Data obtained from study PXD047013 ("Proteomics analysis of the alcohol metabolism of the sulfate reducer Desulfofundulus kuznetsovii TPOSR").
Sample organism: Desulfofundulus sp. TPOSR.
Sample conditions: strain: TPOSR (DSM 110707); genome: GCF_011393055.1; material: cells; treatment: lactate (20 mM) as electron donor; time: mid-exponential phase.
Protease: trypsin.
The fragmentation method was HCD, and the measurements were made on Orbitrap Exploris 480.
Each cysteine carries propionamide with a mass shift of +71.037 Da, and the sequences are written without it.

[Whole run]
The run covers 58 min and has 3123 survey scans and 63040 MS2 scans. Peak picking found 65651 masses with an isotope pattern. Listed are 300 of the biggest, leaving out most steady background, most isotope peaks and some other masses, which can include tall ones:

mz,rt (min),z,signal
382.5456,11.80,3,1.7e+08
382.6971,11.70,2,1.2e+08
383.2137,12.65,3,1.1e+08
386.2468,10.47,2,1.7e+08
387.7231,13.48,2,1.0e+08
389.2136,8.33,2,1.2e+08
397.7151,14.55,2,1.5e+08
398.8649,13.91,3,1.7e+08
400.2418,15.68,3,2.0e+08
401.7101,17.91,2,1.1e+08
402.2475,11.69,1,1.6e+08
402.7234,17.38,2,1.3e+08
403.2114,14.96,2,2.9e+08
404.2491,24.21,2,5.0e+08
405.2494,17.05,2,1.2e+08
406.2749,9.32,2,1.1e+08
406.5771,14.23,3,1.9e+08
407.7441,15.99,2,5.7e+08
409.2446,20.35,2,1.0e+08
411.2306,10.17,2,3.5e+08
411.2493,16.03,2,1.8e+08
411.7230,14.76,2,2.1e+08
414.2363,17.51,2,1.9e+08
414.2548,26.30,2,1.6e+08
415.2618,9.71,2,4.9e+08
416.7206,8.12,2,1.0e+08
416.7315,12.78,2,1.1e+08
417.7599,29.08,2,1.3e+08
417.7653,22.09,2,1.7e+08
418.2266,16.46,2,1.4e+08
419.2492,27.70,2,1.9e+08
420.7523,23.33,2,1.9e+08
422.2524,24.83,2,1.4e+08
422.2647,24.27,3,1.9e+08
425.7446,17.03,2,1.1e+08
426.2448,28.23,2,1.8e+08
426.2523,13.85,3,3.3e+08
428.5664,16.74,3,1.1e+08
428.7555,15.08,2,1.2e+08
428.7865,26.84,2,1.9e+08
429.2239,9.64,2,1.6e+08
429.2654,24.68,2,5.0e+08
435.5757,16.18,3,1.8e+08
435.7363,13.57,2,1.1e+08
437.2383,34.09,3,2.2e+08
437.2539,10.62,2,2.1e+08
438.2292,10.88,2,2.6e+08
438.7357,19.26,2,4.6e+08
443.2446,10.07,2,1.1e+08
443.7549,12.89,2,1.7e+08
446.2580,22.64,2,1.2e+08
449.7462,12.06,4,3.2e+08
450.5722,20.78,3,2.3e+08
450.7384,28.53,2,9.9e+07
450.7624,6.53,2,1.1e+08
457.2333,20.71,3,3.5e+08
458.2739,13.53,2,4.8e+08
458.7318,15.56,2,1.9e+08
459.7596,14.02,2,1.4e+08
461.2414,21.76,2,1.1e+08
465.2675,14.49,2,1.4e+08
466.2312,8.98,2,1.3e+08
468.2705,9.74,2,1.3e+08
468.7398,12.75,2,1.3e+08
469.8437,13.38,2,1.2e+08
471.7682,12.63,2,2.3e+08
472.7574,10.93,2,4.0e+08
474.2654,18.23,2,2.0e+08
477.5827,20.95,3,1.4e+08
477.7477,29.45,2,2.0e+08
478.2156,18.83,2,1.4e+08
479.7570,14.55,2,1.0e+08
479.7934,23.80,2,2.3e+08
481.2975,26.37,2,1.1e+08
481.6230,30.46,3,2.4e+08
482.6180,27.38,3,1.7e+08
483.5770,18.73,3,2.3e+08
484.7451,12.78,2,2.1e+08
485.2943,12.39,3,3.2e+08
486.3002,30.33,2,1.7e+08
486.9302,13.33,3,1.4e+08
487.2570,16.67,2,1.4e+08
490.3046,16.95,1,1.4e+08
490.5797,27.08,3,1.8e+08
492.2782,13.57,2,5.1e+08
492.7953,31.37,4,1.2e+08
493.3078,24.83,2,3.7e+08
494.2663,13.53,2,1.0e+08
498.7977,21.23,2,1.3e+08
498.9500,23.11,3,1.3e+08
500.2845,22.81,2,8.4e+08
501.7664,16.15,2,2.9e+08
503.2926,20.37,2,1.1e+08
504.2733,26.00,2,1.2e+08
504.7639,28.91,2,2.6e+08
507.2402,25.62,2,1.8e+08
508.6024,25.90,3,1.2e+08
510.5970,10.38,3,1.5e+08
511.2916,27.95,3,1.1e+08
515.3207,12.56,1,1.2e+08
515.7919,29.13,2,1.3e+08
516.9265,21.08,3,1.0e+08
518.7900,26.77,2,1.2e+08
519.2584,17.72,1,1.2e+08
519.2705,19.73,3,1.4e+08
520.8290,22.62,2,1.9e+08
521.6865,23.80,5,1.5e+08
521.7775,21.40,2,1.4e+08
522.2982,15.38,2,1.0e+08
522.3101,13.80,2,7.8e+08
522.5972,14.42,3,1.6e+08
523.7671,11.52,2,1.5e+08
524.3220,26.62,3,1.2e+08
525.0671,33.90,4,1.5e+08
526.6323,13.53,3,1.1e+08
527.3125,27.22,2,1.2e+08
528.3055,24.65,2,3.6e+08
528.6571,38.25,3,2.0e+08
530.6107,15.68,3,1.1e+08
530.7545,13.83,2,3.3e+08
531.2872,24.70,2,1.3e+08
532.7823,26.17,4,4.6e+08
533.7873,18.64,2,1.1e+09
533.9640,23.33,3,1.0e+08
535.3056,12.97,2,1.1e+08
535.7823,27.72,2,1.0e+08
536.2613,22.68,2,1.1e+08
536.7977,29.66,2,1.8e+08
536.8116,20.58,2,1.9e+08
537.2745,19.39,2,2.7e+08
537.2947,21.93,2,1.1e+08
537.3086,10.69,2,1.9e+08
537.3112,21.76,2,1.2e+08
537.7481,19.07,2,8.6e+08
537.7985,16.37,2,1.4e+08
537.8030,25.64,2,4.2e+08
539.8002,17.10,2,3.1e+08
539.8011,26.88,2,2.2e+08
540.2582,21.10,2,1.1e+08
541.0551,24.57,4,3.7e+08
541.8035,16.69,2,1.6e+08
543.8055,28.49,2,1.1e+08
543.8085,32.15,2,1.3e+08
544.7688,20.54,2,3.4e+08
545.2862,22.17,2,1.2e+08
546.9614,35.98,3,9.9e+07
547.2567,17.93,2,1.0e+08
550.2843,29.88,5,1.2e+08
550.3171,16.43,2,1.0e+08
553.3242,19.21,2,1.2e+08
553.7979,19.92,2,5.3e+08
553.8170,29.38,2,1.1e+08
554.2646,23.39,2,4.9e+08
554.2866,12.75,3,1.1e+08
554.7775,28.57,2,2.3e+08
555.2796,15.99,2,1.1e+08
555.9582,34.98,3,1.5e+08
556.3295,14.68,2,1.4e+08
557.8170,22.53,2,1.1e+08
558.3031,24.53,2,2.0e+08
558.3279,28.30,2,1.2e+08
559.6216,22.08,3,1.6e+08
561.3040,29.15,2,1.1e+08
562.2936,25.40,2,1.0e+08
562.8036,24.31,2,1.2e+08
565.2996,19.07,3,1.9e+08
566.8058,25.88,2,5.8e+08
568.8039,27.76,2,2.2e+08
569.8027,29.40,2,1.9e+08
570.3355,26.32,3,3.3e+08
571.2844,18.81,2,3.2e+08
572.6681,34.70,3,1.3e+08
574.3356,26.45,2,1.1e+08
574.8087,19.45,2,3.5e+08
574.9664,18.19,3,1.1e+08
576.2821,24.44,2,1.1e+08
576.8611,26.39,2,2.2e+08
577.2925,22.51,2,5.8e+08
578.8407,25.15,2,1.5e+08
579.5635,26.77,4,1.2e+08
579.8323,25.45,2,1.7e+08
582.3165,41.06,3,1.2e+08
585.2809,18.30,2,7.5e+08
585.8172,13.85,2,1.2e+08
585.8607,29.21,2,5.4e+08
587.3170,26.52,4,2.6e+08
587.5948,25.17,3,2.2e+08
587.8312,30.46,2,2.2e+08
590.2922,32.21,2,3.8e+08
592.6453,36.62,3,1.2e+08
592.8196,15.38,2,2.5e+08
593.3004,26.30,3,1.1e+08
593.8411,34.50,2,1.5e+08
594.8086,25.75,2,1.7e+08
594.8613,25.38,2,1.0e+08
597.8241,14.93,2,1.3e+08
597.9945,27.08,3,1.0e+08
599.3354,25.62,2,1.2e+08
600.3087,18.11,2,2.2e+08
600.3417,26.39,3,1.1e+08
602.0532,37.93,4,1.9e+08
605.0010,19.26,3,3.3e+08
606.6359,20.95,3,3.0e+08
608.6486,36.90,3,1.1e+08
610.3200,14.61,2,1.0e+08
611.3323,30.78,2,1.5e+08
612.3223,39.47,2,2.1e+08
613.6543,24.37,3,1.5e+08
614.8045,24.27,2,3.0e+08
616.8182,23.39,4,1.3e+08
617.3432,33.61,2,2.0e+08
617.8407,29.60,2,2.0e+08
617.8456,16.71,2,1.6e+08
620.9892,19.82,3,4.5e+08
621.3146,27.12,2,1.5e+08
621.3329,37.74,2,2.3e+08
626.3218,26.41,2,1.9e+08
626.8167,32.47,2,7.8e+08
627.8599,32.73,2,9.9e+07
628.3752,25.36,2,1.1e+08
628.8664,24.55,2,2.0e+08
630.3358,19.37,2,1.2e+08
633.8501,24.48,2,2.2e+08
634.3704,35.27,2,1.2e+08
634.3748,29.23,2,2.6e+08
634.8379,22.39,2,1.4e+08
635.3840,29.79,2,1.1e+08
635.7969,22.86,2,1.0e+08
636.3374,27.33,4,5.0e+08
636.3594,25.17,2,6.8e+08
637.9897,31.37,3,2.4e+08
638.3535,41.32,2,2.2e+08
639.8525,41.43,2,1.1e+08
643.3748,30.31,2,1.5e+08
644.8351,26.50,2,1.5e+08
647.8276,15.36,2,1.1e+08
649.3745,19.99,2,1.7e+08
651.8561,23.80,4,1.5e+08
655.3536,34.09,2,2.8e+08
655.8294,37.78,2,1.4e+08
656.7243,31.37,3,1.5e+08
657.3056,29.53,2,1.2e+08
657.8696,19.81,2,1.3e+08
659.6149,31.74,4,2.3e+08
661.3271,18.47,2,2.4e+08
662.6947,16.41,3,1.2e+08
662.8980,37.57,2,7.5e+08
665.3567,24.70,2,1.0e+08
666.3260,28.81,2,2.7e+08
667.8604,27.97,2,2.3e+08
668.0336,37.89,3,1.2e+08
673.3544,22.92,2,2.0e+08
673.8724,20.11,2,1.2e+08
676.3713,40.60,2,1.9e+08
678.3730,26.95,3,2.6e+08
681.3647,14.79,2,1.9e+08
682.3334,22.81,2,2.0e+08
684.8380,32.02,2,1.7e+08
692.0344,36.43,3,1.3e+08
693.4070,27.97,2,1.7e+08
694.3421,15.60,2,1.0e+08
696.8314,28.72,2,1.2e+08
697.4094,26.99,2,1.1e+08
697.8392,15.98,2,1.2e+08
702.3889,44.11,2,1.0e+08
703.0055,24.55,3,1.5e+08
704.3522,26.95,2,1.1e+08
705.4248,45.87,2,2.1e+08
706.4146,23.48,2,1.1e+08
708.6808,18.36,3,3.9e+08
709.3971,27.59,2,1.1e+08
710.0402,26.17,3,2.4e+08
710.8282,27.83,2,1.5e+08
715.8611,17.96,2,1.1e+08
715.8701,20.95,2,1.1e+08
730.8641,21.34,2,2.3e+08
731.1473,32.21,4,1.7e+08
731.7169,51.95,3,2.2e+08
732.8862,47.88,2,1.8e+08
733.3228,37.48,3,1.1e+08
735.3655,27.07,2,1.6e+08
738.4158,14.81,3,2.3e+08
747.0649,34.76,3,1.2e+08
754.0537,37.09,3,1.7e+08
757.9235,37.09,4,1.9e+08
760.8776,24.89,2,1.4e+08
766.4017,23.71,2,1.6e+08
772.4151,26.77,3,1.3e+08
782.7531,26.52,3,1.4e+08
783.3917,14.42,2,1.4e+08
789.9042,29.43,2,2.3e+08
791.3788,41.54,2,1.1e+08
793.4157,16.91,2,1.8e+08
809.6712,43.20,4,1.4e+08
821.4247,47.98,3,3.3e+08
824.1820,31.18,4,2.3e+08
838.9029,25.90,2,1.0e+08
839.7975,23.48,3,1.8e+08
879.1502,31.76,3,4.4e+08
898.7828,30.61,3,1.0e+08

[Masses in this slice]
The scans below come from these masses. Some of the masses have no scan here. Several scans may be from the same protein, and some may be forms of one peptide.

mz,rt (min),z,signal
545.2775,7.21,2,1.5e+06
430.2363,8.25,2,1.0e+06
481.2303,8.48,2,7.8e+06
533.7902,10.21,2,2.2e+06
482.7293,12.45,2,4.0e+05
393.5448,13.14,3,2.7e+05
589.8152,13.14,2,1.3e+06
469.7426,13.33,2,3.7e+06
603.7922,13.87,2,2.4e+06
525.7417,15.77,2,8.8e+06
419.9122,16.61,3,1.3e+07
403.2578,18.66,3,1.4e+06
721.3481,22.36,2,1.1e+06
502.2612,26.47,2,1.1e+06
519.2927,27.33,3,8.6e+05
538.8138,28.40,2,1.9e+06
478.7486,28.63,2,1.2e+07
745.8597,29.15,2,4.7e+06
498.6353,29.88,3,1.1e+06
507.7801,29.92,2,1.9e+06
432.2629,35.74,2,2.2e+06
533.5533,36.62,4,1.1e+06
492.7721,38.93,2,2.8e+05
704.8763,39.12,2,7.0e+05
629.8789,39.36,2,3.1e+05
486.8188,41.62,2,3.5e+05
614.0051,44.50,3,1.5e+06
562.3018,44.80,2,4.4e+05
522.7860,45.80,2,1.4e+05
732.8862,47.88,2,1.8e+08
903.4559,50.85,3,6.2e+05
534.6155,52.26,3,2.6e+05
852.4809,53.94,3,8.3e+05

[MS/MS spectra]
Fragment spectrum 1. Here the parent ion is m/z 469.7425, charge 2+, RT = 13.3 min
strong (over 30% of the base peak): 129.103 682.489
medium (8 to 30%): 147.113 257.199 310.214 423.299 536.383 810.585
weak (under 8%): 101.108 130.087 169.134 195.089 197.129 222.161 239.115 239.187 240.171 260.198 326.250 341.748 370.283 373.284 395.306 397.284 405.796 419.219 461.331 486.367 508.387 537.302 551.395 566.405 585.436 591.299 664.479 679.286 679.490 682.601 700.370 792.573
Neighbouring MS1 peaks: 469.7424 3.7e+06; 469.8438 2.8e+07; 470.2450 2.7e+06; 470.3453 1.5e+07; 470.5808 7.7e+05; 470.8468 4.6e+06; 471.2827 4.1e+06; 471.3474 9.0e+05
Annotation:
imm. K 101.11
y1-H2O 129.10
y1-NH3 130.09
y1 147.11
b2 239.12
y2 260.20
y7^2 419.22
y5 537.30
b6 679.29
y6 700.37
Ranked matches:
- THYYGGIK (prob. 0.90)
Protein: M18 family aminopeptidase (SAMN02745219_00808, A0A1M6D3I5, Desulfofundulus thermosubterraneus)
Apparently also in the isolation window: KKPVIILK (2+), giving b2 257.20, y3 373.28, y4 486.37, b5 566.41, y5 585.44, b6 679.49, y6 682.49, b7 792.57, y7 810.59

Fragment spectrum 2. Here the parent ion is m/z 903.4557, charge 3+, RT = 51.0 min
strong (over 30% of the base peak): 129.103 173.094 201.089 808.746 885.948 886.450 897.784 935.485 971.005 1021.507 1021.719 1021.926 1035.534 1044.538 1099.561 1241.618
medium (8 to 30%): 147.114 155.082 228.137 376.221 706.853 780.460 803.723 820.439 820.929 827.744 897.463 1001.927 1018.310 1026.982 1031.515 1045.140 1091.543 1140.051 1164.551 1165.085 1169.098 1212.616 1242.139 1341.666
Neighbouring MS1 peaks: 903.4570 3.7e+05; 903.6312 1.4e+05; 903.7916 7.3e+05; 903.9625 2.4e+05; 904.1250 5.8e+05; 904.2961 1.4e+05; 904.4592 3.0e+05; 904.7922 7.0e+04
Annotation:
y1-H2O 129.10
y1 147.11
int GP 155.08
int EA-CO 173.09
int EA 201.09
b2 228.14
y4 376.22
y12^2 706.85
y14^2 820.44
y22^3 827.74
y15^2 885.95
y15^2 13C 886.45
parent-H2O^3 897.46
parent-NH3^3 897.78
y16^2 935.49
y17^2 971.01
y18^2 1035.53
y19^2 1099.56
y10 1212.62
y11 1341.67
Ranked matches:
- LNGPEQEAVMNLAEEYRQFISAAK (prob. 0.99)
Protein: M18 family aminopeptidase (SAMN02745219_00808, A0A1M6D3I5, Desulfofundulus thermosubterraneus)

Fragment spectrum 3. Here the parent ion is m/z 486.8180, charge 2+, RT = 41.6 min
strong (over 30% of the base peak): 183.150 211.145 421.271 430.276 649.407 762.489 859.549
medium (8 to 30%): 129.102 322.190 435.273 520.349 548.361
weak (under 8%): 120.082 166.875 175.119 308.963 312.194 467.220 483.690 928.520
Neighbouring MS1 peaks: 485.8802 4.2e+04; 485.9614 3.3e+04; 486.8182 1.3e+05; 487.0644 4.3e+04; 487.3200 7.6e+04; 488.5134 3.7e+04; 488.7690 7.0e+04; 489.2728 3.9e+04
Annotation:
imm. F 120.08
y1 175.12
a2 183.15
b2 211.15
int PLT 312.19
y2 322.19
y7-H2O^2 421.27
y7^2 430.28
y3 435.27
b5-H2O 520.35
y4 548.36
y5 649.41
y6 762.49
y7 859.55
Ranked matches:
- IPLTLLFR (prob. 0.99)
Protein: Formate dehydrogenase subunit beta (SAMN02745219_00997, A0A1M6DTW8, Desulfofundulus thermosubterraneus)

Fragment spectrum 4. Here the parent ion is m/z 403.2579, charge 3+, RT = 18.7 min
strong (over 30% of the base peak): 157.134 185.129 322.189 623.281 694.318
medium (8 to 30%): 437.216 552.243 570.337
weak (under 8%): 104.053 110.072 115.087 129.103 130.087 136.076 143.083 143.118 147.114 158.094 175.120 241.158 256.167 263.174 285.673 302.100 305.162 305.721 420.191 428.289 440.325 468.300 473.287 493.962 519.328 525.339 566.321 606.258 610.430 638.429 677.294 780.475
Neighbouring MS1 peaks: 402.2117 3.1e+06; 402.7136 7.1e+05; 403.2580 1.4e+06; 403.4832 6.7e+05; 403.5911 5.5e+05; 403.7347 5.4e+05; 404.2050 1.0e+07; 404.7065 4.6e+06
Annotation: -
Ranked matches: no peptide assigned
Some peaks fit a peptide that may have been co-isolated: LAADDFR (2+), giving y1 175.12, b2 185.13, b3 256.17, y2 322.19, y3 437.22, y4 552.24, y5 623.28, y6 694.32

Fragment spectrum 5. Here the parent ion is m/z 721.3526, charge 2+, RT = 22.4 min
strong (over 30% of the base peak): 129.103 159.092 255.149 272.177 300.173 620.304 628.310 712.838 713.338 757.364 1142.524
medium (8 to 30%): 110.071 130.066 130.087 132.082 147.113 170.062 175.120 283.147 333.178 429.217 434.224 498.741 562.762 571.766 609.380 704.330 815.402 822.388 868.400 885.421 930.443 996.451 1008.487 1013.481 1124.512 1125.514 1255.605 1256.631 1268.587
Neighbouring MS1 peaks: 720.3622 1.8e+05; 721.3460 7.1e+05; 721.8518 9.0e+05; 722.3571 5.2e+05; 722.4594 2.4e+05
Annotation:
imm. H 110.07
y1-H2O 129.10
y1-NH3 130.09
y1 147.11
imm. W 159.09
a2 272.18
b2 300.17
y3 333.18
b3 429.22
y4 434.22
y9-H2O^2 562.76
y9^2 571.77
y5 620.30
y10^2 628.31
parent-NH3^2 712.84
parent-NH3^2 13C 713.34
y6 757.36
b6 822.39
y7-NH3 868.40
y7 885.42
y8-NH3 996.45
y8 1013.48
y9-H2O 1124.51
y9-H2O 13C 1125.51
y9 1142.52
y10 1255.61
Ranked matches:
- WLEQQHWTGEK (prob. 0.99)
Protein: Transglycosylase SLT domain-containing protein (GFC01_11050, A0A6N7ITD8, Desulfofundulus thermobenzoicus)

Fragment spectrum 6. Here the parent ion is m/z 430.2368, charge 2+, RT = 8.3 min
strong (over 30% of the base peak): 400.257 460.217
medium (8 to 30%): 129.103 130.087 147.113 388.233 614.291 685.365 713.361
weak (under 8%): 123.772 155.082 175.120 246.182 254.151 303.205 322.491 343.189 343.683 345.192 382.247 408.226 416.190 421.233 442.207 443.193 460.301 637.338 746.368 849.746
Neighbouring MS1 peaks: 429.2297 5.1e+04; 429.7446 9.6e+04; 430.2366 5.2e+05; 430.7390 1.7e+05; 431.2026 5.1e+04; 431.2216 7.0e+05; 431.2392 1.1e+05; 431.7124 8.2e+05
Annotation:
y1-H2O 129.10
y1-NH3 130.09
y1 147.11
int PG 155.08
y2 246.18
int PGV 254.15
y3 303.21
b3 345.19
y4-H2O 382.25
y4 400.26
parent-H2O^2 421.23
b4-H2O 442.21
b4-NH3 443.19
b4 460.22
b6 614.29
a7 685.37
b7 713.36
Ranked matches:
- TSRDPGVK (prob. 0.99)
Protein: Formate dehydrogenase subunit beta (SAMN02745219_00997, A0A1M6DTW8, Desulfofundulus thermosubterraneus)

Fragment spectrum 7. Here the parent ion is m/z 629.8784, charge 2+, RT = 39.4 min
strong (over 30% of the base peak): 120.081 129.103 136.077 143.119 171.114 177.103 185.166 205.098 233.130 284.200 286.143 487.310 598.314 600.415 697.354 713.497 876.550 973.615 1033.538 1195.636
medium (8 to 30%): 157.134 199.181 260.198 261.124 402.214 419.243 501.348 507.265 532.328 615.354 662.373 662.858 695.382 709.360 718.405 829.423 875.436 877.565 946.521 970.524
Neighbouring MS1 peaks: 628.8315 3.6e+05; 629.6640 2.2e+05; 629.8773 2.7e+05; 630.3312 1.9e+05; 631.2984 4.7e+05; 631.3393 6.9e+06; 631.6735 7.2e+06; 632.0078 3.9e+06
Annotation:
y1-H2O 129.10
imm. Y 136.08
a2 143.12
b2 171.11
y2 260.20
int LVA 284.20
b3 286.14
y9^2 487.31
y5 501.35
y6 600.42
int PYLVAA 615.35
y7 713.50
y8 876.55
y9 973.62
Ranked matches:
- GLDPYLVAAVIK (prob. 0.99)
Protein: a variant or close relative of Transglycosylase SLT domain-containing protein (GFC01_11050, A0A6N7ITD8, Desulfofundulus thermobenzoicus)

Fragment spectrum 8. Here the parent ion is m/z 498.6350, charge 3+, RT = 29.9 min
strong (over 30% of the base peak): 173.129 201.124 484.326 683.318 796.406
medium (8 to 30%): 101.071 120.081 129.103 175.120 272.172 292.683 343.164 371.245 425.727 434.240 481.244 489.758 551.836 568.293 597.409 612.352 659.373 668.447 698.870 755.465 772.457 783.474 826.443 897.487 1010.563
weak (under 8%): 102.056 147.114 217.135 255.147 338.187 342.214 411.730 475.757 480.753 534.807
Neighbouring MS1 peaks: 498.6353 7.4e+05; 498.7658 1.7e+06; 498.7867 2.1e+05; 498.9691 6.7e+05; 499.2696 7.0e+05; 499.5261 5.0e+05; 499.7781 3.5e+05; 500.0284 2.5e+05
Annotation:
imm. Q 101.07
y1 175.12
a2 201.12
y2-NH3 255.15
y2 272.17
y3 371.25
y4 484.33
y5 597.41
b5 612.35
y6 668.45
y7 783.47
b7 826.44
b8 897.49
b9 1010.56
Ranked matches:
- LDRQVVDALIVPR (prob. 0.99)
Protein: Formate dehydrogenase subunit beta (SAMN02745219_00997, A0A1M6DTW8, Desulfofundulus thermosubterraneus)

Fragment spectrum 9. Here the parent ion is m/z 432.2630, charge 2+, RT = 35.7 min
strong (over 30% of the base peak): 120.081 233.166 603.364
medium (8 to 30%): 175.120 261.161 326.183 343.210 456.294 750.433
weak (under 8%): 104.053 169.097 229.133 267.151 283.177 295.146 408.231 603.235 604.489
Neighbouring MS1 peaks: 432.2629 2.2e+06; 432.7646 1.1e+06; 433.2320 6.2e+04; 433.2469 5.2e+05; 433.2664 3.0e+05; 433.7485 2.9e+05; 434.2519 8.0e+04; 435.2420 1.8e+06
Annotation:
imm. F 120.08
int PA 169.10
y1 175.12
y2-NH3 229.13
a2 233.17
b2 261.16
int FF-CO 267.15
int FF 295.15
y3-NH3 326.18
y3 343.21
b3 408.23
y4 456.29
y5 603.36
y6 750.43
Ranked matches:
- LFFLPAR (prob. 0.99)
Protein: Ribonuclease BN, tRNA processing enzyme (SAMN02745219_02468, A0A1M6J057, Desulfofundulus thermosubterraneus)

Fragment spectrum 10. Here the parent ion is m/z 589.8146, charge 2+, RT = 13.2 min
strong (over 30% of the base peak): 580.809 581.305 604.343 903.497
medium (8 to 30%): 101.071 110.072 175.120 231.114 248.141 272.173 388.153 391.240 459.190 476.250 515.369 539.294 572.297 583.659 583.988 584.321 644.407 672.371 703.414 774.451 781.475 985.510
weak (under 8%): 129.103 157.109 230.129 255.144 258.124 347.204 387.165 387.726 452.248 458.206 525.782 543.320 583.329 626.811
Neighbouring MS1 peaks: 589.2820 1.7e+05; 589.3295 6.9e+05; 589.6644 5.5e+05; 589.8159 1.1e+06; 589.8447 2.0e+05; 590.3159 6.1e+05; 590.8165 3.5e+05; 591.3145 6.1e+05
Annotation:
a1 101.07
y1-H2O 157.11
y1 175.12
a2 248.14
b2-H2O 258.12
y3 347.20
b3-H2O 387.17
y7^2 387.73
b3-NH3 388.15
y8^2 452.25
b4-H2O 458.21
b4-NH3 459.19
y4 476.25
y9^2 525.78
parent-H2O^2 580.81
parent-NH3^2 581.31
y5 604.34
y6 703.41
y7 774.45
y8 903.50
Ranked matches:
- QFEAVKETAR (prob. 0.99)
Protein: Transcriptional regulator containing PAS, AAA-type ATPase, and DNA-binding Fis domains (SAMN02745219_03001, A0A1M6KYL2, Desulfofundulus thermosubterraneus)

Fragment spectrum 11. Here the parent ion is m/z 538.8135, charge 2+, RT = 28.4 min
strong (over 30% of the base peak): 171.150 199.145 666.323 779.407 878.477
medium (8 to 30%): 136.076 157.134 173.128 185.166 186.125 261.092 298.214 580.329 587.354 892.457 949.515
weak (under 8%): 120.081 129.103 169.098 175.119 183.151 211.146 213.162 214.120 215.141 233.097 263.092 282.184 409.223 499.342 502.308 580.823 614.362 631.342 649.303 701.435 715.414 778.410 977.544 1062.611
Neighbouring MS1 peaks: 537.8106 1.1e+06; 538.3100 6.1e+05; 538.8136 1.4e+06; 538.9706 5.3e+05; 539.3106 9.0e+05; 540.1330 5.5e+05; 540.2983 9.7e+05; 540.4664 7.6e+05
Annotation:
imm. F 120.08
a2 171.15
y1 175.12
int VL-CO 185.17
b2 199.15
int VL 213.16
b3 298.21
y3 409.22
y5-NH3 649.30
y5 666.32
y6 779.41
y7 878.48
y8 977.54
Ranked matches:
- VVVLQEFSR (prob. 0.99)
Protein: Transcriptional regulator of acetoin/glycerol metabolism (SAMN02745219_01140, A0A1M6E879, Desulfofundulus thermosubterraneus)

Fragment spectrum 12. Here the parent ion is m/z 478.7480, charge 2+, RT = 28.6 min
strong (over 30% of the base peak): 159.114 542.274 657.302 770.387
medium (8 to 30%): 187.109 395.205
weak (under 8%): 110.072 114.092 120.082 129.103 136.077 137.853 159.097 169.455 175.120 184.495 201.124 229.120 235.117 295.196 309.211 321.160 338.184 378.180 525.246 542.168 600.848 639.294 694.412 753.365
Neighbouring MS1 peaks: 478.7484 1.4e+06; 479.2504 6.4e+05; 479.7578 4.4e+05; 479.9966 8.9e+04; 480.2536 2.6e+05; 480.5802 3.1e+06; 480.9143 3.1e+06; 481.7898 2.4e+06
Annotation:
imm. F 120.08
imm. Y 136.08
a2 159.11
y1 175.12
b2 187.11
int ID-CO 201.12
int ID 229.12
y2-NH3 321.16
y2 338.18
y3-NH3 378.18
y3 395.21
y4-NH3 525.25
y4 542.27
y5-H2O 639.29
y5 657.30
y6-NH3 753.37
y6 770.39
Ranked matches:
- SVIDFGYR (prob. 0.99)
Protein: Molybdopterin oxidoreductase Fe4S4 domain-containing protein (SAMN02745219_03253, A0A1M6LVR9, Desulfofundulus thermosubterraneus)

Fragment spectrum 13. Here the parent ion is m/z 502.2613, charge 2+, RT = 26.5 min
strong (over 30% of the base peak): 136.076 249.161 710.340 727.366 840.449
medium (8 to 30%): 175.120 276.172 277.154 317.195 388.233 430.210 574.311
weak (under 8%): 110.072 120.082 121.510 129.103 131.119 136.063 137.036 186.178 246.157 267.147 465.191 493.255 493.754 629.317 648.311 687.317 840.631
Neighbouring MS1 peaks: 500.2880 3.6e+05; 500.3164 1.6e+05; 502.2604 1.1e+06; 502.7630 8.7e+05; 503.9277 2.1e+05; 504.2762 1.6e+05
Annotation:
imm. H 110.07
imm. Y 136.08
y1 175.12
y2 246.16
a2 249.16
int LH[+15.9949] 267.15
b2 277.15
y3 317.20
y4 388.23
b3 430.21
parent-H2O^2 493.26
parent-NH3^2 493.75
y5 574.31
b5 687.32
y6-NH3 710.34
y6 727.37
y7 840.45
Ranked matches:
- YLH[+15.9949]WAAAR (prob. 0.90)
Protein: Formate dehydrogenase subunit beta (SAMN02745219_00997, A0A1M6DTW8, Desulfofundulus thermosubterraneus)

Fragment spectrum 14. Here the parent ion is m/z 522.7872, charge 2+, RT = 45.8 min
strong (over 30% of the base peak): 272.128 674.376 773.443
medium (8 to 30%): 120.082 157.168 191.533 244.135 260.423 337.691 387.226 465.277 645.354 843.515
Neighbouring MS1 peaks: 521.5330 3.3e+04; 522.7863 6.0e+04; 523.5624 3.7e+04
Annotation:
y5^2 337.69
y6^2 387.23
y5 674.38
y6 773.44
Ranked matches:
- EAAVKELER (prob. 0.35)
- something unlisted (prob. 0.65)
Protein: HD domain-containing protein (GFC01_05055, A0A6N7IR62, Desulfofundulus thermobenzoicus), if the peptide is right

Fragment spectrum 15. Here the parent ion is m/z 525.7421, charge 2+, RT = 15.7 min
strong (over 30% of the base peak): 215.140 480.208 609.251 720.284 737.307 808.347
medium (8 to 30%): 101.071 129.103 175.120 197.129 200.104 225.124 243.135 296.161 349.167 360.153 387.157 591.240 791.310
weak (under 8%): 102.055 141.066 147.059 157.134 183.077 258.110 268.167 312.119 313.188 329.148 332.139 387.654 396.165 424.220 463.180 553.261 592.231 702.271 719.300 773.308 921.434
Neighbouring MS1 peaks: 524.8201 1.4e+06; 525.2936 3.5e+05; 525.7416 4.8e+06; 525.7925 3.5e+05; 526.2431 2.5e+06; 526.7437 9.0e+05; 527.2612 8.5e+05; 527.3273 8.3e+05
Annotation:
imm. Q 101.07
a1 102.06
y1 175.12
int AQ 200.10
a2 215.14
b2-H2O 225.12
b2 243.14
int QE 258.11
b3-H2O 296.16
int LAQ 313.19
int AQE 329.15
y2-NH3 332.14
y2 349.17
y5-H2O^2 360.15
y6-NH3^2 396.17
b4-H2O 424.22
y3-NH3 463.18
y3 480.21
b5-H2O 553.26
y4-H2O 591.24
y4 609.25
y5-H2O 719.30
y5-NH3 720.28
y5 737.31
y6 808.35
y7 921.43
Ranked matches:
- ELAQEMCR (prob. 0.99)
Protein: Formate dehydrogenase subunit beta (SAMN02745219_00997, A0A1M6DTW8, Desulfofundulus thermosubterraneus)

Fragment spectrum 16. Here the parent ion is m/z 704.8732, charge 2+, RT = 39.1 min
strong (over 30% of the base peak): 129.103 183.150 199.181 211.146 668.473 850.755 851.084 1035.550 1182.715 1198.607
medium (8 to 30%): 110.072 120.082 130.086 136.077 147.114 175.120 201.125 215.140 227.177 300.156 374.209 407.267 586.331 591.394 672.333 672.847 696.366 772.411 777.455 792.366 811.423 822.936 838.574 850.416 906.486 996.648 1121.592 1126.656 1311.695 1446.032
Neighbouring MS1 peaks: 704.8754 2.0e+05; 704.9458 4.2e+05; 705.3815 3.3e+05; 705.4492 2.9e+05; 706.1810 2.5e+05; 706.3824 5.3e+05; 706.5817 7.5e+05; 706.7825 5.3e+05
Annotation:
imm. F 120.08
y1-H2O 129.10
y1-NH3 130.09
imm. Y 136.08
y1 147.11
a2 183.15
b2 211.15
int ADL 300.16
b3 374.21
y3 407.27
y5 591.39
parent-NH3^2 696.37
y7 777.46
y9 1035.55
y10 1198.61
y11 1311.70
Ranked matches:
- PLYEEADLALFK (prob. 0.99)
Protein: M18 family aminopeptidase (SAMN02745219_00808, A0A1M6D3I5, Desulfofundulus thermosubterraneus)

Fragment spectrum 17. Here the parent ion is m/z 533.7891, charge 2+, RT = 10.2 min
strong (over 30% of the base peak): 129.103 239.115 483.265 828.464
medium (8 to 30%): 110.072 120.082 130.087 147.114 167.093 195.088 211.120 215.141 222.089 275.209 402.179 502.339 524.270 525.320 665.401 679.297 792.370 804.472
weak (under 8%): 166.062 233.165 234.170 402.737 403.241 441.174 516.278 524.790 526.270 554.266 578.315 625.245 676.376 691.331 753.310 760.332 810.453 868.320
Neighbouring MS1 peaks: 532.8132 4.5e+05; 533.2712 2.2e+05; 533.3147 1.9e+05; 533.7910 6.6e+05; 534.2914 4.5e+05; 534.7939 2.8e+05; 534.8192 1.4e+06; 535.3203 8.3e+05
Relative to scan 1, the neutral mass is about 128.09 Da heavier. Shared peaks include scan 1's b2 and y1. Moved by the same mass, divided by the ion's charge: scan 1's y5 to 665.40 (y6 here), y6 to 828.46 (y7 here), y7^2 to 483.27 (y8^2 here).
Annotation:
imm. H 110.07
y1-H2O 129.10
y1-NH3 130.09
y1 147.11
a2 211.12
b2 239.12
y2 275.21
b3 402.18
y8^2 483.27
y5 502.34
parent-H2O^2 524.79
y6 665.40
b7 792.37
y7 828.46
Ranked matches:
- THYYGGIKK (prob. 0.99)
Protein: M18 family aminopeptidase (SAMN02745219_00808, A0A1M6D3I5, Desulfofundulus thermosubterraneus)

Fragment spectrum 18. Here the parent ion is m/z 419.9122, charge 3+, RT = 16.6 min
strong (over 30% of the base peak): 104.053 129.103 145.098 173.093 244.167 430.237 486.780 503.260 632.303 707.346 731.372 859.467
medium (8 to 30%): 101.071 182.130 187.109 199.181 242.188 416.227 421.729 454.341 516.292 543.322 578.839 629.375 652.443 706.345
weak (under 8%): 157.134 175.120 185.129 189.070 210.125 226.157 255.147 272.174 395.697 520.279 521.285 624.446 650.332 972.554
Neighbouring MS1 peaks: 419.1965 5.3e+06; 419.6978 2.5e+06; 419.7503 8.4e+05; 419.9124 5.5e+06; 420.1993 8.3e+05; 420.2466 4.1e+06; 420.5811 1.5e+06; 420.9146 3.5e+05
Annotation:
a2 145.10
int AL-CO 157.13
b2 173.09
y1 175.12
int AL 185.13
int LK 242.19
y2-NH3 255.15
y2 272.17
y4 416.23
y8^2 430.24
int LLKV 454.34
y9^2 486.78
y5 503.26
y10^2 543.32
y11^2 578.84
y6 632.30
y7 731.37
y8 859.47
y9 972.55
Ranked matches:
- TALLKVESGSPR (prob. 0.99)
Protein: Formate dehydrogenase subunit beta (SAMN02745219_00997, A0A1M6DTW8, Desulfofundulus thermosubterraneus)

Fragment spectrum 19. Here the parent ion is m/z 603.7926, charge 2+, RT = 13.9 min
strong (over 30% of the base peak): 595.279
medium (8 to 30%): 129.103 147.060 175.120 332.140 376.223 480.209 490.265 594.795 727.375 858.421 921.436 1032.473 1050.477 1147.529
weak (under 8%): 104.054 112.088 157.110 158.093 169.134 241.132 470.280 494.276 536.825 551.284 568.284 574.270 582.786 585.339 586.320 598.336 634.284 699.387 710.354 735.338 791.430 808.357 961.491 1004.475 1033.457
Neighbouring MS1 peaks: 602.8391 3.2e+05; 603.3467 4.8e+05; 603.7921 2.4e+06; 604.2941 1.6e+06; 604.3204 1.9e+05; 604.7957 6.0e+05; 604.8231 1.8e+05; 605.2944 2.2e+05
Relative to scan 15, this peptide measures about 156.10 Da heavier. Shared peaks include that scan's y1, y3, y6 and y7.
Annotation:
imm. M 104.05
imm. R-NH3 112.09
y1-H2O 157.11
y1-NH3 158.09
y1 175.12
y2-NH3 332.14
b4 470.28
y3 480.21
parent-H2O^2 594.80
parent-NH3^2 595.28
b5 598.34
a6 699.39
b6-NH3 710.35
b6 727.38
y6 808.36
b7 858.42
y7 921.44
a8 1004.48
b8 1032.47
y8-NH3 1033.46
y8 1050.48
Ranked matches:
- RELAQEMCR (prob. 0.99)
Protein: Formate dehydrogenase subunit beta (SAMN02745219_00997, A0A1M6DTW8, Desulfofundulus thermosubterraneus)

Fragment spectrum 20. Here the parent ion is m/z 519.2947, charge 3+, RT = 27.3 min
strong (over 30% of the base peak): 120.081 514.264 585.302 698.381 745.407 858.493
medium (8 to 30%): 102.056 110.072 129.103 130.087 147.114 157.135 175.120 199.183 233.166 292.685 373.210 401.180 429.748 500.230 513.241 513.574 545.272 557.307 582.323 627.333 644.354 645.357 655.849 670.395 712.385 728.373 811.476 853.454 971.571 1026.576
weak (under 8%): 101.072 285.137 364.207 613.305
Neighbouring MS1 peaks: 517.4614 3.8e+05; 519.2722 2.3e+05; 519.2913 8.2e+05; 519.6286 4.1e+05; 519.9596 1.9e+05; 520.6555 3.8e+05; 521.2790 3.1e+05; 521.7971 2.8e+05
Annotation:
imm. E 102.06
imm. H 110.07
imm. F 120.08
y1-H2O 129.10
y1-NH3 130.09
y1 147.11
int HF 285.14
y6^2 373.21
b3 401.18
y7^2 429.75
int TNHF 500.23
b4 514.26
a5 557.31
b10^2 582.32
b5 585.30
y5-NH3 627.33
y5 644.35
b11^2 655.85
a6 670.40
b6 698.38
y6-NH3 728.37
y6 745.41
b7 811.48
y7 858.49
y8 971.57
b9 1026.58
Ranked matches:
- REDIALLTNHFVK (prob. 0.99)
Protein: Transcriptional regulator of acetoin/glycerol metabolism (SAMN02745219_01140, A0A1M6E879, Desulfofundulus thermosubterraneus)

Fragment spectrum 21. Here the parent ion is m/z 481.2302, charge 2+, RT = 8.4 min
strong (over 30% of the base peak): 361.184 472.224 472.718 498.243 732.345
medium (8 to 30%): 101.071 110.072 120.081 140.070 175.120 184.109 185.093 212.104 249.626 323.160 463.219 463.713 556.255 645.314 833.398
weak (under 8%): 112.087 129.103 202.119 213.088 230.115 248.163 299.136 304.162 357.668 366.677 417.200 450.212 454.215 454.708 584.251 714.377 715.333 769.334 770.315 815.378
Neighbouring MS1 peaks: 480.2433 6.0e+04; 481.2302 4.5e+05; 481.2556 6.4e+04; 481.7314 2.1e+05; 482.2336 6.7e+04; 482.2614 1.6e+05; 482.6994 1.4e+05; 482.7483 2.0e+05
Annotation:
a1 101.07
imm. H 110.07
imm. R-NH3 112.09
imm. F 120.08
y1 175.12
a2 202.12
b2-H2O 212.10
b2-NH3 213.09
b2 230.12
y4^2 249.63
b3-H2O 299.14
y2 304.16
y5^2 323.16
y6-H2O^2 357.67
y3 361.18
y6^2 366.68
y7^2 417.20
parent-H2O^2 472.22
parent-NH3^2 472.72
y4 498.24
b5-NH3 584.25
y5 645.31
y6 732.35
b7-H2O 769.33
b7-NH3 770.32
y7-H2O 815.38
y7 833.40
Ranked matches:
- QTSFHGER (prob. 0.99)
Protein: Molybdopterin oxidoreductase Fe4S4 domain-containing protein (SAMN02745219_03253, A0A1M6LVR9, Desulfofundulus thermosubterraneus)

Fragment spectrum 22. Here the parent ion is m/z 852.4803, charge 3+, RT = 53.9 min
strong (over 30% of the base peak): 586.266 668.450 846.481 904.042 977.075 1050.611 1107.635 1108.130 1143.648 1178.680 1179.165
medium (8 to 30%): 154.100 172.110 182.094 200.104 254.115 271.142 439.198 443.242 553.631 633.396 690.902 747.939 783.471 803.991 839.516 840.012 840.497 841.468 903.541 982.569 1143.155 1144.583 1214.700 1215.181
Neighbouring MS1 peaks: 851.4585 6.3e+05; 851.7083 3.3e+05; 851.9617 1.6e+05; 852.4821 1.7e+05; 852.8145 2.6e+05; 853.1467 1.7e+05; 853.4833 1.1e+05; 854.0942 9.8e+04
Annotation:
a2 172.11
b2-H2O 182.09
b2 200.10
b3-NH3 254.12
b3 271.14
b5-NH3 439.20
b6-NH3 586.27
y11^2 633.40
y6 668.45
y12^2 690.90
y7 783.47
y14^2 803.99
y15^2 839.52
y15^2 13C 840.01
parent-H2O^3 846.48
y16^2 903.54
y16^2 13C 904.04
y17^2 977.08
y18^2 1050.61
y19^2 1107.64
y19^2 13C 1108.13
y20^2 1143.16
y21^2 1178.68
Ranked matches:
- QAAANFFQALLDRQVVDALIVPR (prob. 0.99)
Protein: Formate dehydrogenase subunit beta (SAMN02745219_00997, A0A1M6DTW8, Desulfofundulus thermosubterraneus)

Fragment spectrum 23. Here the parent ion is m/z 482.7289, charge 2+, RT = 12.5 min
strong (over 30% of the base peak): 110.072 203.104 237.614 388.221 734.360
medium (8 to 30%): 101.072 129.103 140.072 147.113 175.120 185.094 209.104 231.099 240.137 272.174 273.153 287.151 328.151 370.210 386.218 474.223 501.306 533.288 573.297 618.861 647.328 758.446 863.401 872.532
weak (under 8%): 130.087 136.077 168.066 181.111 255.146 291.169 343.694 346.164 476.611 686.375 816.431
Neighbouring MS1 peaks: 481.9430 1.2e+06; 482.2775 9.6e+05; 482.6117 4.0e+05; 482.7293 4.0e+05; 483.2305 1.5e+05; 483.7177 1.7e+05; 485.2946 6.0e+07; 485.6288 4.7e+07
Annotation:
y1 175.12
a2 203.10
b2 231.10
y2-NH3 255.15
y2 272.17
y3 386.22
parent-NH3^2 474.22
y4 533.29
y5 647.33
y6 734.36
y7 863.40
Ranked matches:
- TESNFNPR (prob. 0.99)
Protein: Transglycosylase SLT domain-containing protein (GFC01_11050, A0A6N7ITD8, Desulfofundulus thermobenzoicus)
Apparently also in the isolation window: HAHQVLEKIPGSK (3+), giving y1 147.11, b2 209.10, y3 291.17, b3 346.16, y4 388.22, y5 501.31, b5 573.30, b6 686.38, y7 758.45

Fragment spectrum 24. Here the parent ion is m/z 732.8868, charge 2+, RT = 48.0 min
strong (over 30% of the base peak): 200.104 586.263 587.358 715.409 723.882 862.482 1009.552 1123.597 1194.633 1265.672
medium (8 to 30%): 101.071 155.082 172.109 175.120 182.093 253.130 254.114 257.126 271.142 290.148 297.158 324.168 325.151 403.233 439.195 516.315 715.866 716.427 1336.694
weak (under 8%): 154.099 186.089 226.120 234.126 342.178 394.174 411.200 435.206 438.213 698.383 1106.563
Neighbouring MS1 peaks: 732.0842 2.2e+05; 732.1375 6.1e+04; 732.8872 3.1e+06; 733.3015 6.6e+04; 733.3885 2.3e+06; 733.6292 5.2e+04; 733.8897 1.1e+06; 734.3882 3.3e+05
Annotation:
a1 101.07
a2 172.11
y1 175.12
b2-H2O 182.09
int AN 186.09
b2 200.10
b3-H2O 253.13
b3-NH3 254.11
int AAN 257.13
b3 271.14
y2 290.15
b4-H2O 324.17
b4-NH3 325.15
b4 342.18
y3 403.23
b5-H2O 438.21
b5-NH3 439.20
y4 516.32
b6-NH3 586.26
y5 587.36
y6-NH3 698.38
y6 715.41
parent-H2O^2 723.88
y7 862.48
y8 1009.55
y9-NH3 1106.56
y9 1123.60
y10 1194.63
y11 1265.67
y12 1336.69
Ranked matches:
- QAAANFFQALLDR (prob. 0.99)
Protein: Formate dehydrogenase subunit beta (SAMN02745219_00997, A0A1M6DTW8, Desulfofundulus thermosubterraneus)

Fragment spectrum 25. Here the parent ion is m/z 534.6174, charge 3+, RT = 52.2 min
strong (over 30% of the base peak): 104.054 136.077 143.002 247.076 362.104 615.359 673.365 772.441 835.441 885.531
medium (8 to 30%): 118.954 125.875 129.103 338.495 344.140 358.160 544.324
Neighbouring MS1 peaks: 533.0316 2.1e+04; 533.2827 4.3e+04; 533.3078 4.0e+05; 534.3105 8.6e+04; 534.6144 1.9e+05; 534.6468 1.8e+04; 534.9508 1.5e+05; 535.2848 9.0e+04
Annotation:
imm. M 104.05
y1-H2O 129.10
b2 247.08
int DLE 358.16
b3 362.10
y4 544.32
y5 673.37
y6 772.44
y7 885.53
Ranked matches:
- MDDLELLVEHFIK (prob. 0.99)
Protein: Transcriptional regulator containing PAS, AAA-type ATPase, and DNA-binding Fis domains (SAMN02745219_03001, A0A1M6KYL2, Desulfofundulus thermosubterraneus)

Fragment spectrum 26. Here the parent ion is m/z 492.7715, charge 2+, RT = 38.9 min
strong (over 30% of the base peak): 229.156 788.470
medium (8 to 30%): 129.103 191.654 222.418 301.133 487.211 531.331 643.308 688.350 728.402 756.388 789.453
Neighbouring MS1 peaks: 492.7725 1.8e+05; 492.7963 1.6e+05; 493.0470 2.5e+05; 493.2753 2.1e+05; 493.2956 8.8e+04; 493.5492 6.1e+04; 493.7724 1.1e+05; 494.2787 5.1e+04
Annotation:
y2 229.16
b2 301.13
b3 487.21
b5 643.31
b6 756.39
Ranked matches:
- YHWVGIPL (prob. 0.98)
Protein: M18 family aminopeptidase (SAMN02745219_00808, A0A1M6D3I5, Desulfofundulus thermosubterraneus)

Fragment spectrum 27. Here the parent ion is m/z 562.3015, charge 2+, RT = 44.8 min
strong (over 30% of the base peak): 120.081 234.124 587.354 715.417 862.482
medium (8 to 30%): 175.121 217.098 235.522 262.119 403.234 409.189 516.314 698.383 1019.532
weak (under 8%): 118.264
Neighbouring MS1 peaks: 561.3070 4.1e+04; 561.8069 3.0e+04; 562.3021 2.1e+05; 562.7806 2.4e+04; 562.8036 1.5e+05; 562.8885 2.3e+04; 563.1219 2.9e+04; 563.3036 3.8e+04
Compared with scan 24, this peptide measures about 341.17 Da lighter. The peaks in common include scan 24's y1, y3, y4, y5, y6 and y7.
Annotation:
imm. F 120.08
y1 175.12
a2 234.12
b2 262.12
y3 403.23
b3 409.19
y4 516.31
y5 587.35
y6-NH3 698.38
y6 715.42
y7 862.48
Ranked matches:
- NFFQALLDR (prob. 0.99)
Protein: Formate dehydrogenase subunit beta (SAMN02745219_00997, A0A1M6DTW8, Desulfofundulus thermosubterraneus)

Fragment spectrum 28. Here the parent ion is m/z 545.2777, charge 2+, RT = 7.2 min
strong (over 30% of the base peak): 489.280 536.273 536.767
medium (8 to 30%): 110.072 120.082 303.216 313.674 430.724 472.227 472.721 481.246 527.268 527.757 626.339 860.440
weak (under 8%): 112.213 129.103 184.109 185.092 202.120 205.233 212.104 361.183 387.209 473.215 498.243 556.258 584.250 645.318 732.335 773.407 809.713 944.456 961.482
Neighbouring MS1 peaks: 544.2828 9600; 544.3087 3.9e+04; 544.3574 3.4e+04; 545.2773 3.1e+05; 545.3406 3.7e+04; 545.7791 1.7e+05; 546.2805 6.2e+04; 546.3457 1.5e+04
Compared with scan 21, the neutral mass is about 128.09 Da heavier. Shifted by that mass, divided by the ion's charge: that scan's y1 to 303.22 (y2 here), y3 to 489.28 (y4 here), y4 to 626.34 (y5 here), y4^2 to 313.67 (y5^2 here), y5 to 773.41 (y6 here).
Annotation:
imm. H 110.07
imm. F 120.08
y1-H2O 129.10
a2 202.12
b2-H2O 212.10
y2 303.22
y5^2 313.67
y6^2 387.21
y7^2 430.72
b8^2 472.23
int TSFH 473.22
y8^2 481.25
y4 489.28
parent-H2O^2 536.27
parent-NH3^2 536.77
b5-NH3 584.25
y5 626.34
y6 773.41
y7 860.44
y8-NH3 944.46
y8 961.48
Ranked matches:
- QTSFHGERK (prob. 0.99)
Protein: Molybdopterin oxidoreductase Fe4S4 domain-containing protein (SAMN02745219_03253, A0A1M6LVR9, Desulfofundulus thermosubterraneus)

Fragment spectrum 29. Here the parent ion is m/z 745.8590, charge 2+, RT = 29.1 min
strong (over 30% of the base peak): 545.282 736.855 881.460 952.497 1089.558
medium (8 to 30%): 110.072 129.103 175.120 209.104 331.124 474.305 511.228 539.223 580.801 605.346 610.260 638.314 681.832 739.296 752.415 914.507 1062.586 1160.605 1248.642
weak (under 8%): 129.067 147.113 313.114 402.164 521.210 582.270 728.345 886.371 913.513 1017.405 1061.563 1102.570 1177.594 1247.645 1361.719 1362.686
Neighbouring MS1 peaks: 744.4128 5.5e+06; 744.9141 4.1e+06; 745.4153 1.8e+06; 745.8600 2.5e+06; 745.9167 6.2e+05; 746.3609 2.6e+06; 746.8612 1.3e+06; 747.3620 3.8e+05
Annotation:
imm. H 110.07
b2 129.07
y1 175.12
int AH 209.10
b4-H2O 313.11
b4 331.12
b5 402.16
y4 474.31
a6 511.23
b6-H2O 521.21
b6 539.22
y9^2 545.28
y10^2 580.80
a7 582.27
y5 605.35
b7 610.26
y11^2 638.31
y12^2 681.83
parent-H2O^2 736.86
y6 752.42
y7 881.46
b9 886.37
y8 952.50
b10 1017.41
y9 1089.56
Ranked matches:
- GASDAHAEFMSLVR (prob. 0.99)
Protein: M18 family aminopeptidase (SAMN02745219_00808, A0A1M6D3I5, Desulfofundulus thermosubterraneus)

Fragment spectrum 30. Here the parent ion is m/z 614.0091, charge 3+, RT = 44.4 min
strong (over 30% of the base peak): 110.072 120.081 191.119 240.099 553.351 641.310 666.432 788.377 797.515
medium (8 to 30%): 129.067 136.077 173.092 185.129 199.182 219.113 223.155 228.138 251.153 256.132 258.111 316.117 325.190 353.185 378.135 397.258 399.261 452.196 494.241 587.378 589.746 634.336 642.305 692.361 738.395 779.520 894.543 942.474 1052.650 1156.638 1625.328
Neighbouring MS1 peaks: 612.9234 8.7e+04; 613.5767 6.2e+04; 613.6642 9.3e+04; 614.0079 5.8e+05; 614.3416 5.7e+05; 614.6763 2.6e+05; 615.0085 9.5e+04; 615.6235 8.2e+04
Annotation:
imm. H 110.07
imm. F 120.08
a2 223.16
int IN 228.14
b2 251.15
int PGT 256.13
int PGTP 353.19
y7^2 399.26
b4 494.24
y5 587.38
b5 641.31
y7-H2O 779.52
b6 788.38
y7 797.52
y10 1052.65
Ranked matches:
- HINEFFPGTPLLDVLK (prob. 0.90)
Protein: Transcriptional regulator containing PAS, AAA-type ATPase, and DNA-binding Fis domains (SAMN02745219_03001, A0A1M6KYL2, Desulfofundulus thermosubterraneus)

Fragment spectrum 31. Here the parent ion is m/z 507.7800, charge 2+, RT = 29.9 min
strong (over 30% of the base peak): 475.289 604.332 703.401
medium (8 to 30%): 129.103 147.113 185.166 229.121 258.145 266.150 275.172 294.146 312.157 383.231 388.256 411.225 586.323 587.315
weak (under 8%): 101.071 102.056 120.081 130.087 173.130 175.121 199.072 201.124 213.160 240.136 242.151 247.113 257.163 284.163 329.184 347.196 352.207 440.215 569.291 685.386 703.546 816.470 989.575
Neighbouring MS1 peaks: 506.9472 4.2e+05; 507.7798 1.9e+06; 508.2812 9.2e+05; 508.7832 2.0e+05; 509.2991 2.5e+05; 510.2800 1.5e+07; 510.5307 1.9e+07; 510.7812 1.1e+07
Annotation:
imm. Q 101.07
imm. E 102.06
y1-H2O 129.10
y1-NH3 130.09
y1 147.11
int SL-CO 173.13
int LV-CO 185.17
b2 199.07
int SL 201.12
int LV 213.16
int VE 229.12
int LQ 242.15
y2-H2O 257.16
y2-NH3 258.15
y2 275.17
a3 284.16
b3-H2O 294.15
b3 312.16
int SLQ 329.18
y6^2 352.21
a4 383.23
y3 388.26
b4 411.23
y4 475.29
y5-H2O 586.32
y5 604.33
y6-H2O 685.39
y6 703.40
Ranked matches:
- [-17.0265]-QSLVESLQK (prob. 0.99)
Protein: Formate dehydrogenase subunit beta (SAMN02745219_00997, A0A1M6DTW8, Desulfofundulus thermosubterraneus)

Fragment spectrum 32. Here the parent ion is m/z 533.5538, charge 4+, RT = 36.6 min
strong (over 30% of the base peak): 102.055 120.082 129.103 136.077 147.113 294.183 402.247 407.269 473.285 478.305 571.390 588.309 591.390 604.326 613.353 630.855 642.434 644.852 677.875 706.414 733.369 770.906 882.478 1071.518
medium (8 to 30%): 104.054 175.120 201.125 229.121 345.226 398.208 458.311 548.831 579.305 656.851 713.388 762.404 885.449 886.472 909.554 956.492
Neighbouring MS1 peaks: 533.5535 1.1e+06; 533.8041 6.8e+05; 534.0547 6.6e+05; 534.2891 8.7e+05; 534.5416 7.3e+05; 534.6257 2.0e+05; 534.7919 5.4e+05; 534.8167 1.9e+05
Compared with scan 16, the neutral mass is about 722.45 Da heavier. Shared peaks include that scan's y1, y3 and y5.
Annotation:
imm. E 102.06
imm. F 120.08
y1-H2O 129.10
imm. Y 136.08
y1 147.11
a2 201.13
b2 229.12
y2 294.18
b7-NH3^2 402.25
y3 407.27
y4 478.31
b9^2 548.83
y5 591.39
b10^2 613.35
b11^2 677.88
y6 706.41
b12^2 713.39
b13-NH3^2 762.40
b13^2 770.91
Ranked matches:
- LDLKPRPLYEEADLALFK (prob. 0.99)
Protein: M18 family aminopeptidase (SAMN02745219_00808, A0A1M6D3I5, Desulfofundulus thermosubterraneus)

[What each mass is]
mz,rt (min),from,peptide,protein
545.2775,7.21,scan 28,QTSFHGERK,Molybdopterin oxidoreductase Fe4S4 domain-containing protein (A0A1M6LVR9)
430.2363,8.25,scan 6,TSRDPGVK,Formate dehydrogenase subunit beta (A0A1M6DTW8)
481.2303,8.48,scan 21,QTSFHGER,Molybdopterin oxidoreductase Fe4S4 domain-containing protein (A0A1M6LVR9)
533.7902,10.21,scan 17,THYYGGIKK,M18 family aminopeptidase (A0A1M6D3I5)
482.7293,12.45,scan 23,TESNFNPR,Transglycosylase SLT domain-containing protein (A0A6N7ITD8)
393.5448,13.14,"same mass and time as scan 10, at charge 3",QFEAVKETAR,"Transcriptional regulator containing PAS, AAA-type ATPase, and DNA-binding Fis domains (A0A1M6KYL2)"
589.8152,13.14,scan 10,QFEAVKETAR,"Transcriptional regulator containing PAS, AAA-type ATPase, and DNA-binding Fis domains (A0A1M6KYL2)"
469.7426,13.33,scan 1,THYYGGIK,M18 family aminopeptidase (A0A1M6D3I5)
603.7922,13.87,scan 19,RELAQEMCR,Formate dehydrogenase subunit beta (A0A1M6DTW8)
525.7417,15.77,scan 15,ELAQEMCR,Formate dehydrogenase subunit beta (A0A1M6DTW8)
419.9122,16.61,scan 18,TALLKVESGSPR,Formate dehydrogenase subunit beta (A0A1M6DTW8)
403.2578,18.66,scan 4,not assigned,-
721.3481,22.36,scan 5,WLEQQHWTGEK,Transglycosylase SLT domain-containing protein (A0A6N7ITD8)
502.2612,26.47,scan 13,YLH[+15.9949]WAAAR,Formate dehydrogenase subunit beta (A0A1M6DTW8)
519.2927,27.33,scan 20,REDIALLTNHFVK,Transcriptional regulator of acetoin/glycerol metabolism (A0A1M6E879)
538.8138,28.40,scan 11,VVVLQEFSR,Transcriptional regulator of acetoin/glycerol metabolism (A0A1M6E879)
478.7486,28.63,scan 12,SVIDFGYR,Molybdopterin oxidoreductase Fe4S4 domain-containing protein (A0A1M6LVR9)
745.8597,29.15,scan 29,GASDAHAEFMSLVR,M18 family aminopeptidase (A0A1M6D3I5)
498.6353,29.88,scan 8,LDRQVVDALIVPR,Formate dehydrogenase subunit beta (A0A1M6DTW8)
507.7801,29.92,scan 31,[-17.0265]-QSLVESLQK,Formate dehydrogenase subunit beta (A0A1M6DTW8)
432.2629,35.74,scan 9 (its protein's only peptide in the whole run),LFFLPAR,"Ribonuclease BN, tRNA processing enzyme (A0A1M6J057) (rests on one peptide)"
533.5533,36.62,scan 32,LDLKPRPLYEEADLALFK,M18 family aminopeptidase (A0A1M6D3I5)
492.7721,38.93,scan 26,YHWVGIPL,M18 family aminopeptidase (A0A1M6D3I5)
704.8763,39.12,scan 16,PLYEEADLALFK,M18 family aminopeptidase (A0A1M6D3I5)
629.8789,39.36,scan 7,GLDPYLVAAVIK,a variant or close relative of Transglycosylase SLT domain-containing protein (A0A6N7ITD8)
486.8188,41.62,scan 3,IPLTLLFR,Formate dehydrogenase subunit beta (A0A1M6DTW8)
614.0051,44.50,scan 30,HINEFFPGTPLLDVLK,"Transcriptional regulator containing PAS, AAA-type ATPase, and DNA-binding Fis domains (A0A1M6KYL2)"
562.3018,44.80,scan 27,NFFQALLDR,Formate dehydrogenase subunit beta (A0A1M6DTW8)
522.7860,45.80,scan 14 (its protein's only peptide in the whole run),EAAVKELER (only a guess),"HD domain-containing protein (A0A6N7IR62), if the peptide is right (rests on one peptide)"
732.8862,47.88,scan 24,QAAANFFQALLDR,Formate dehydrogenase subunit beta (A0A1M6DTW8)
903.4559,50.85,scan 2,LNGPEQEAVMNLAEEYRQFISAAK,M18 family aminopeptidase (A0A1M6D3I5)
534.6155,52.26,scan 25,MDDLELLVEHFIK,"Transcriptional regulator containing PAS, AAA-type ATPase, and DNA-binding Fis domains (A0A1M6KYL2)"
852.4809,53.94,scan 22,QAAANFFQALLDRQVVDALIVPR,Formate dehydrogenase subunit beta (A0A1M6DTW8)

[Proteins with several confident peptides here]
- Scans 1, 2, 16, 17, 26, 29 and 32: 7 peptides of M18 family aminopeptidase (SAMN02745219_00808, A0A1M6D3I5, Desulfofundulus thermosubterraneus). These scans cover residues 18-41, 109-143 and 379-392 of its 464 residues.
- Scans 3, 6, 8, 13, 15, 18, 19, 22, 24, 27 and 31: 11 peptides of Formate dehydrogenase subunit beta (SAMN02745219_00997, A0A1M6DTW8, Desulfofundulus thermosubterraneus). These scans cover residues 3-37, 78-85, 218-226, 229-237, 288-295 and 333-340 of its 375 residues.
- Scans 5, 7 and 23: 3 peptides of Transglycosylase SLT domain-containing protein (GFC01_11050, A0A6N7ITD8, Desulfofundulus thermobenzoicus) or of its close relatives.
- Scans 10, 25 and 30: 3 peptides of Transcriptional regulator containing PAS, AAA-type ATPase, and DNA-binding Fis domains (SAMN02745219_03001, A0A1M6KYL2, Desulfofundulus thermosubterraneus). These scans cover residues 57-72, 280-289 and 450-462 of its 584 residues.
- Scans 11 and 20: 2 peptides of Transcriptional regulator of acetoin/glycerol metabolism (SAMN02745219_01140, A0A1M6E879, Desulfofundulus thermosubterraneus). These scans cover residues 319-327 and 523-535 of its 660 residues.
- Scans 12, 21 and 28: 3 peptides of Molybdopterin oxidoreductase Fe4S4 domain-containing protein (SAMN02745219_03253, A0A1M6LVR9, Desulfofundulus thermosubterraneus). These scans cover residues 122-130 and 165-172 of its 311 residues.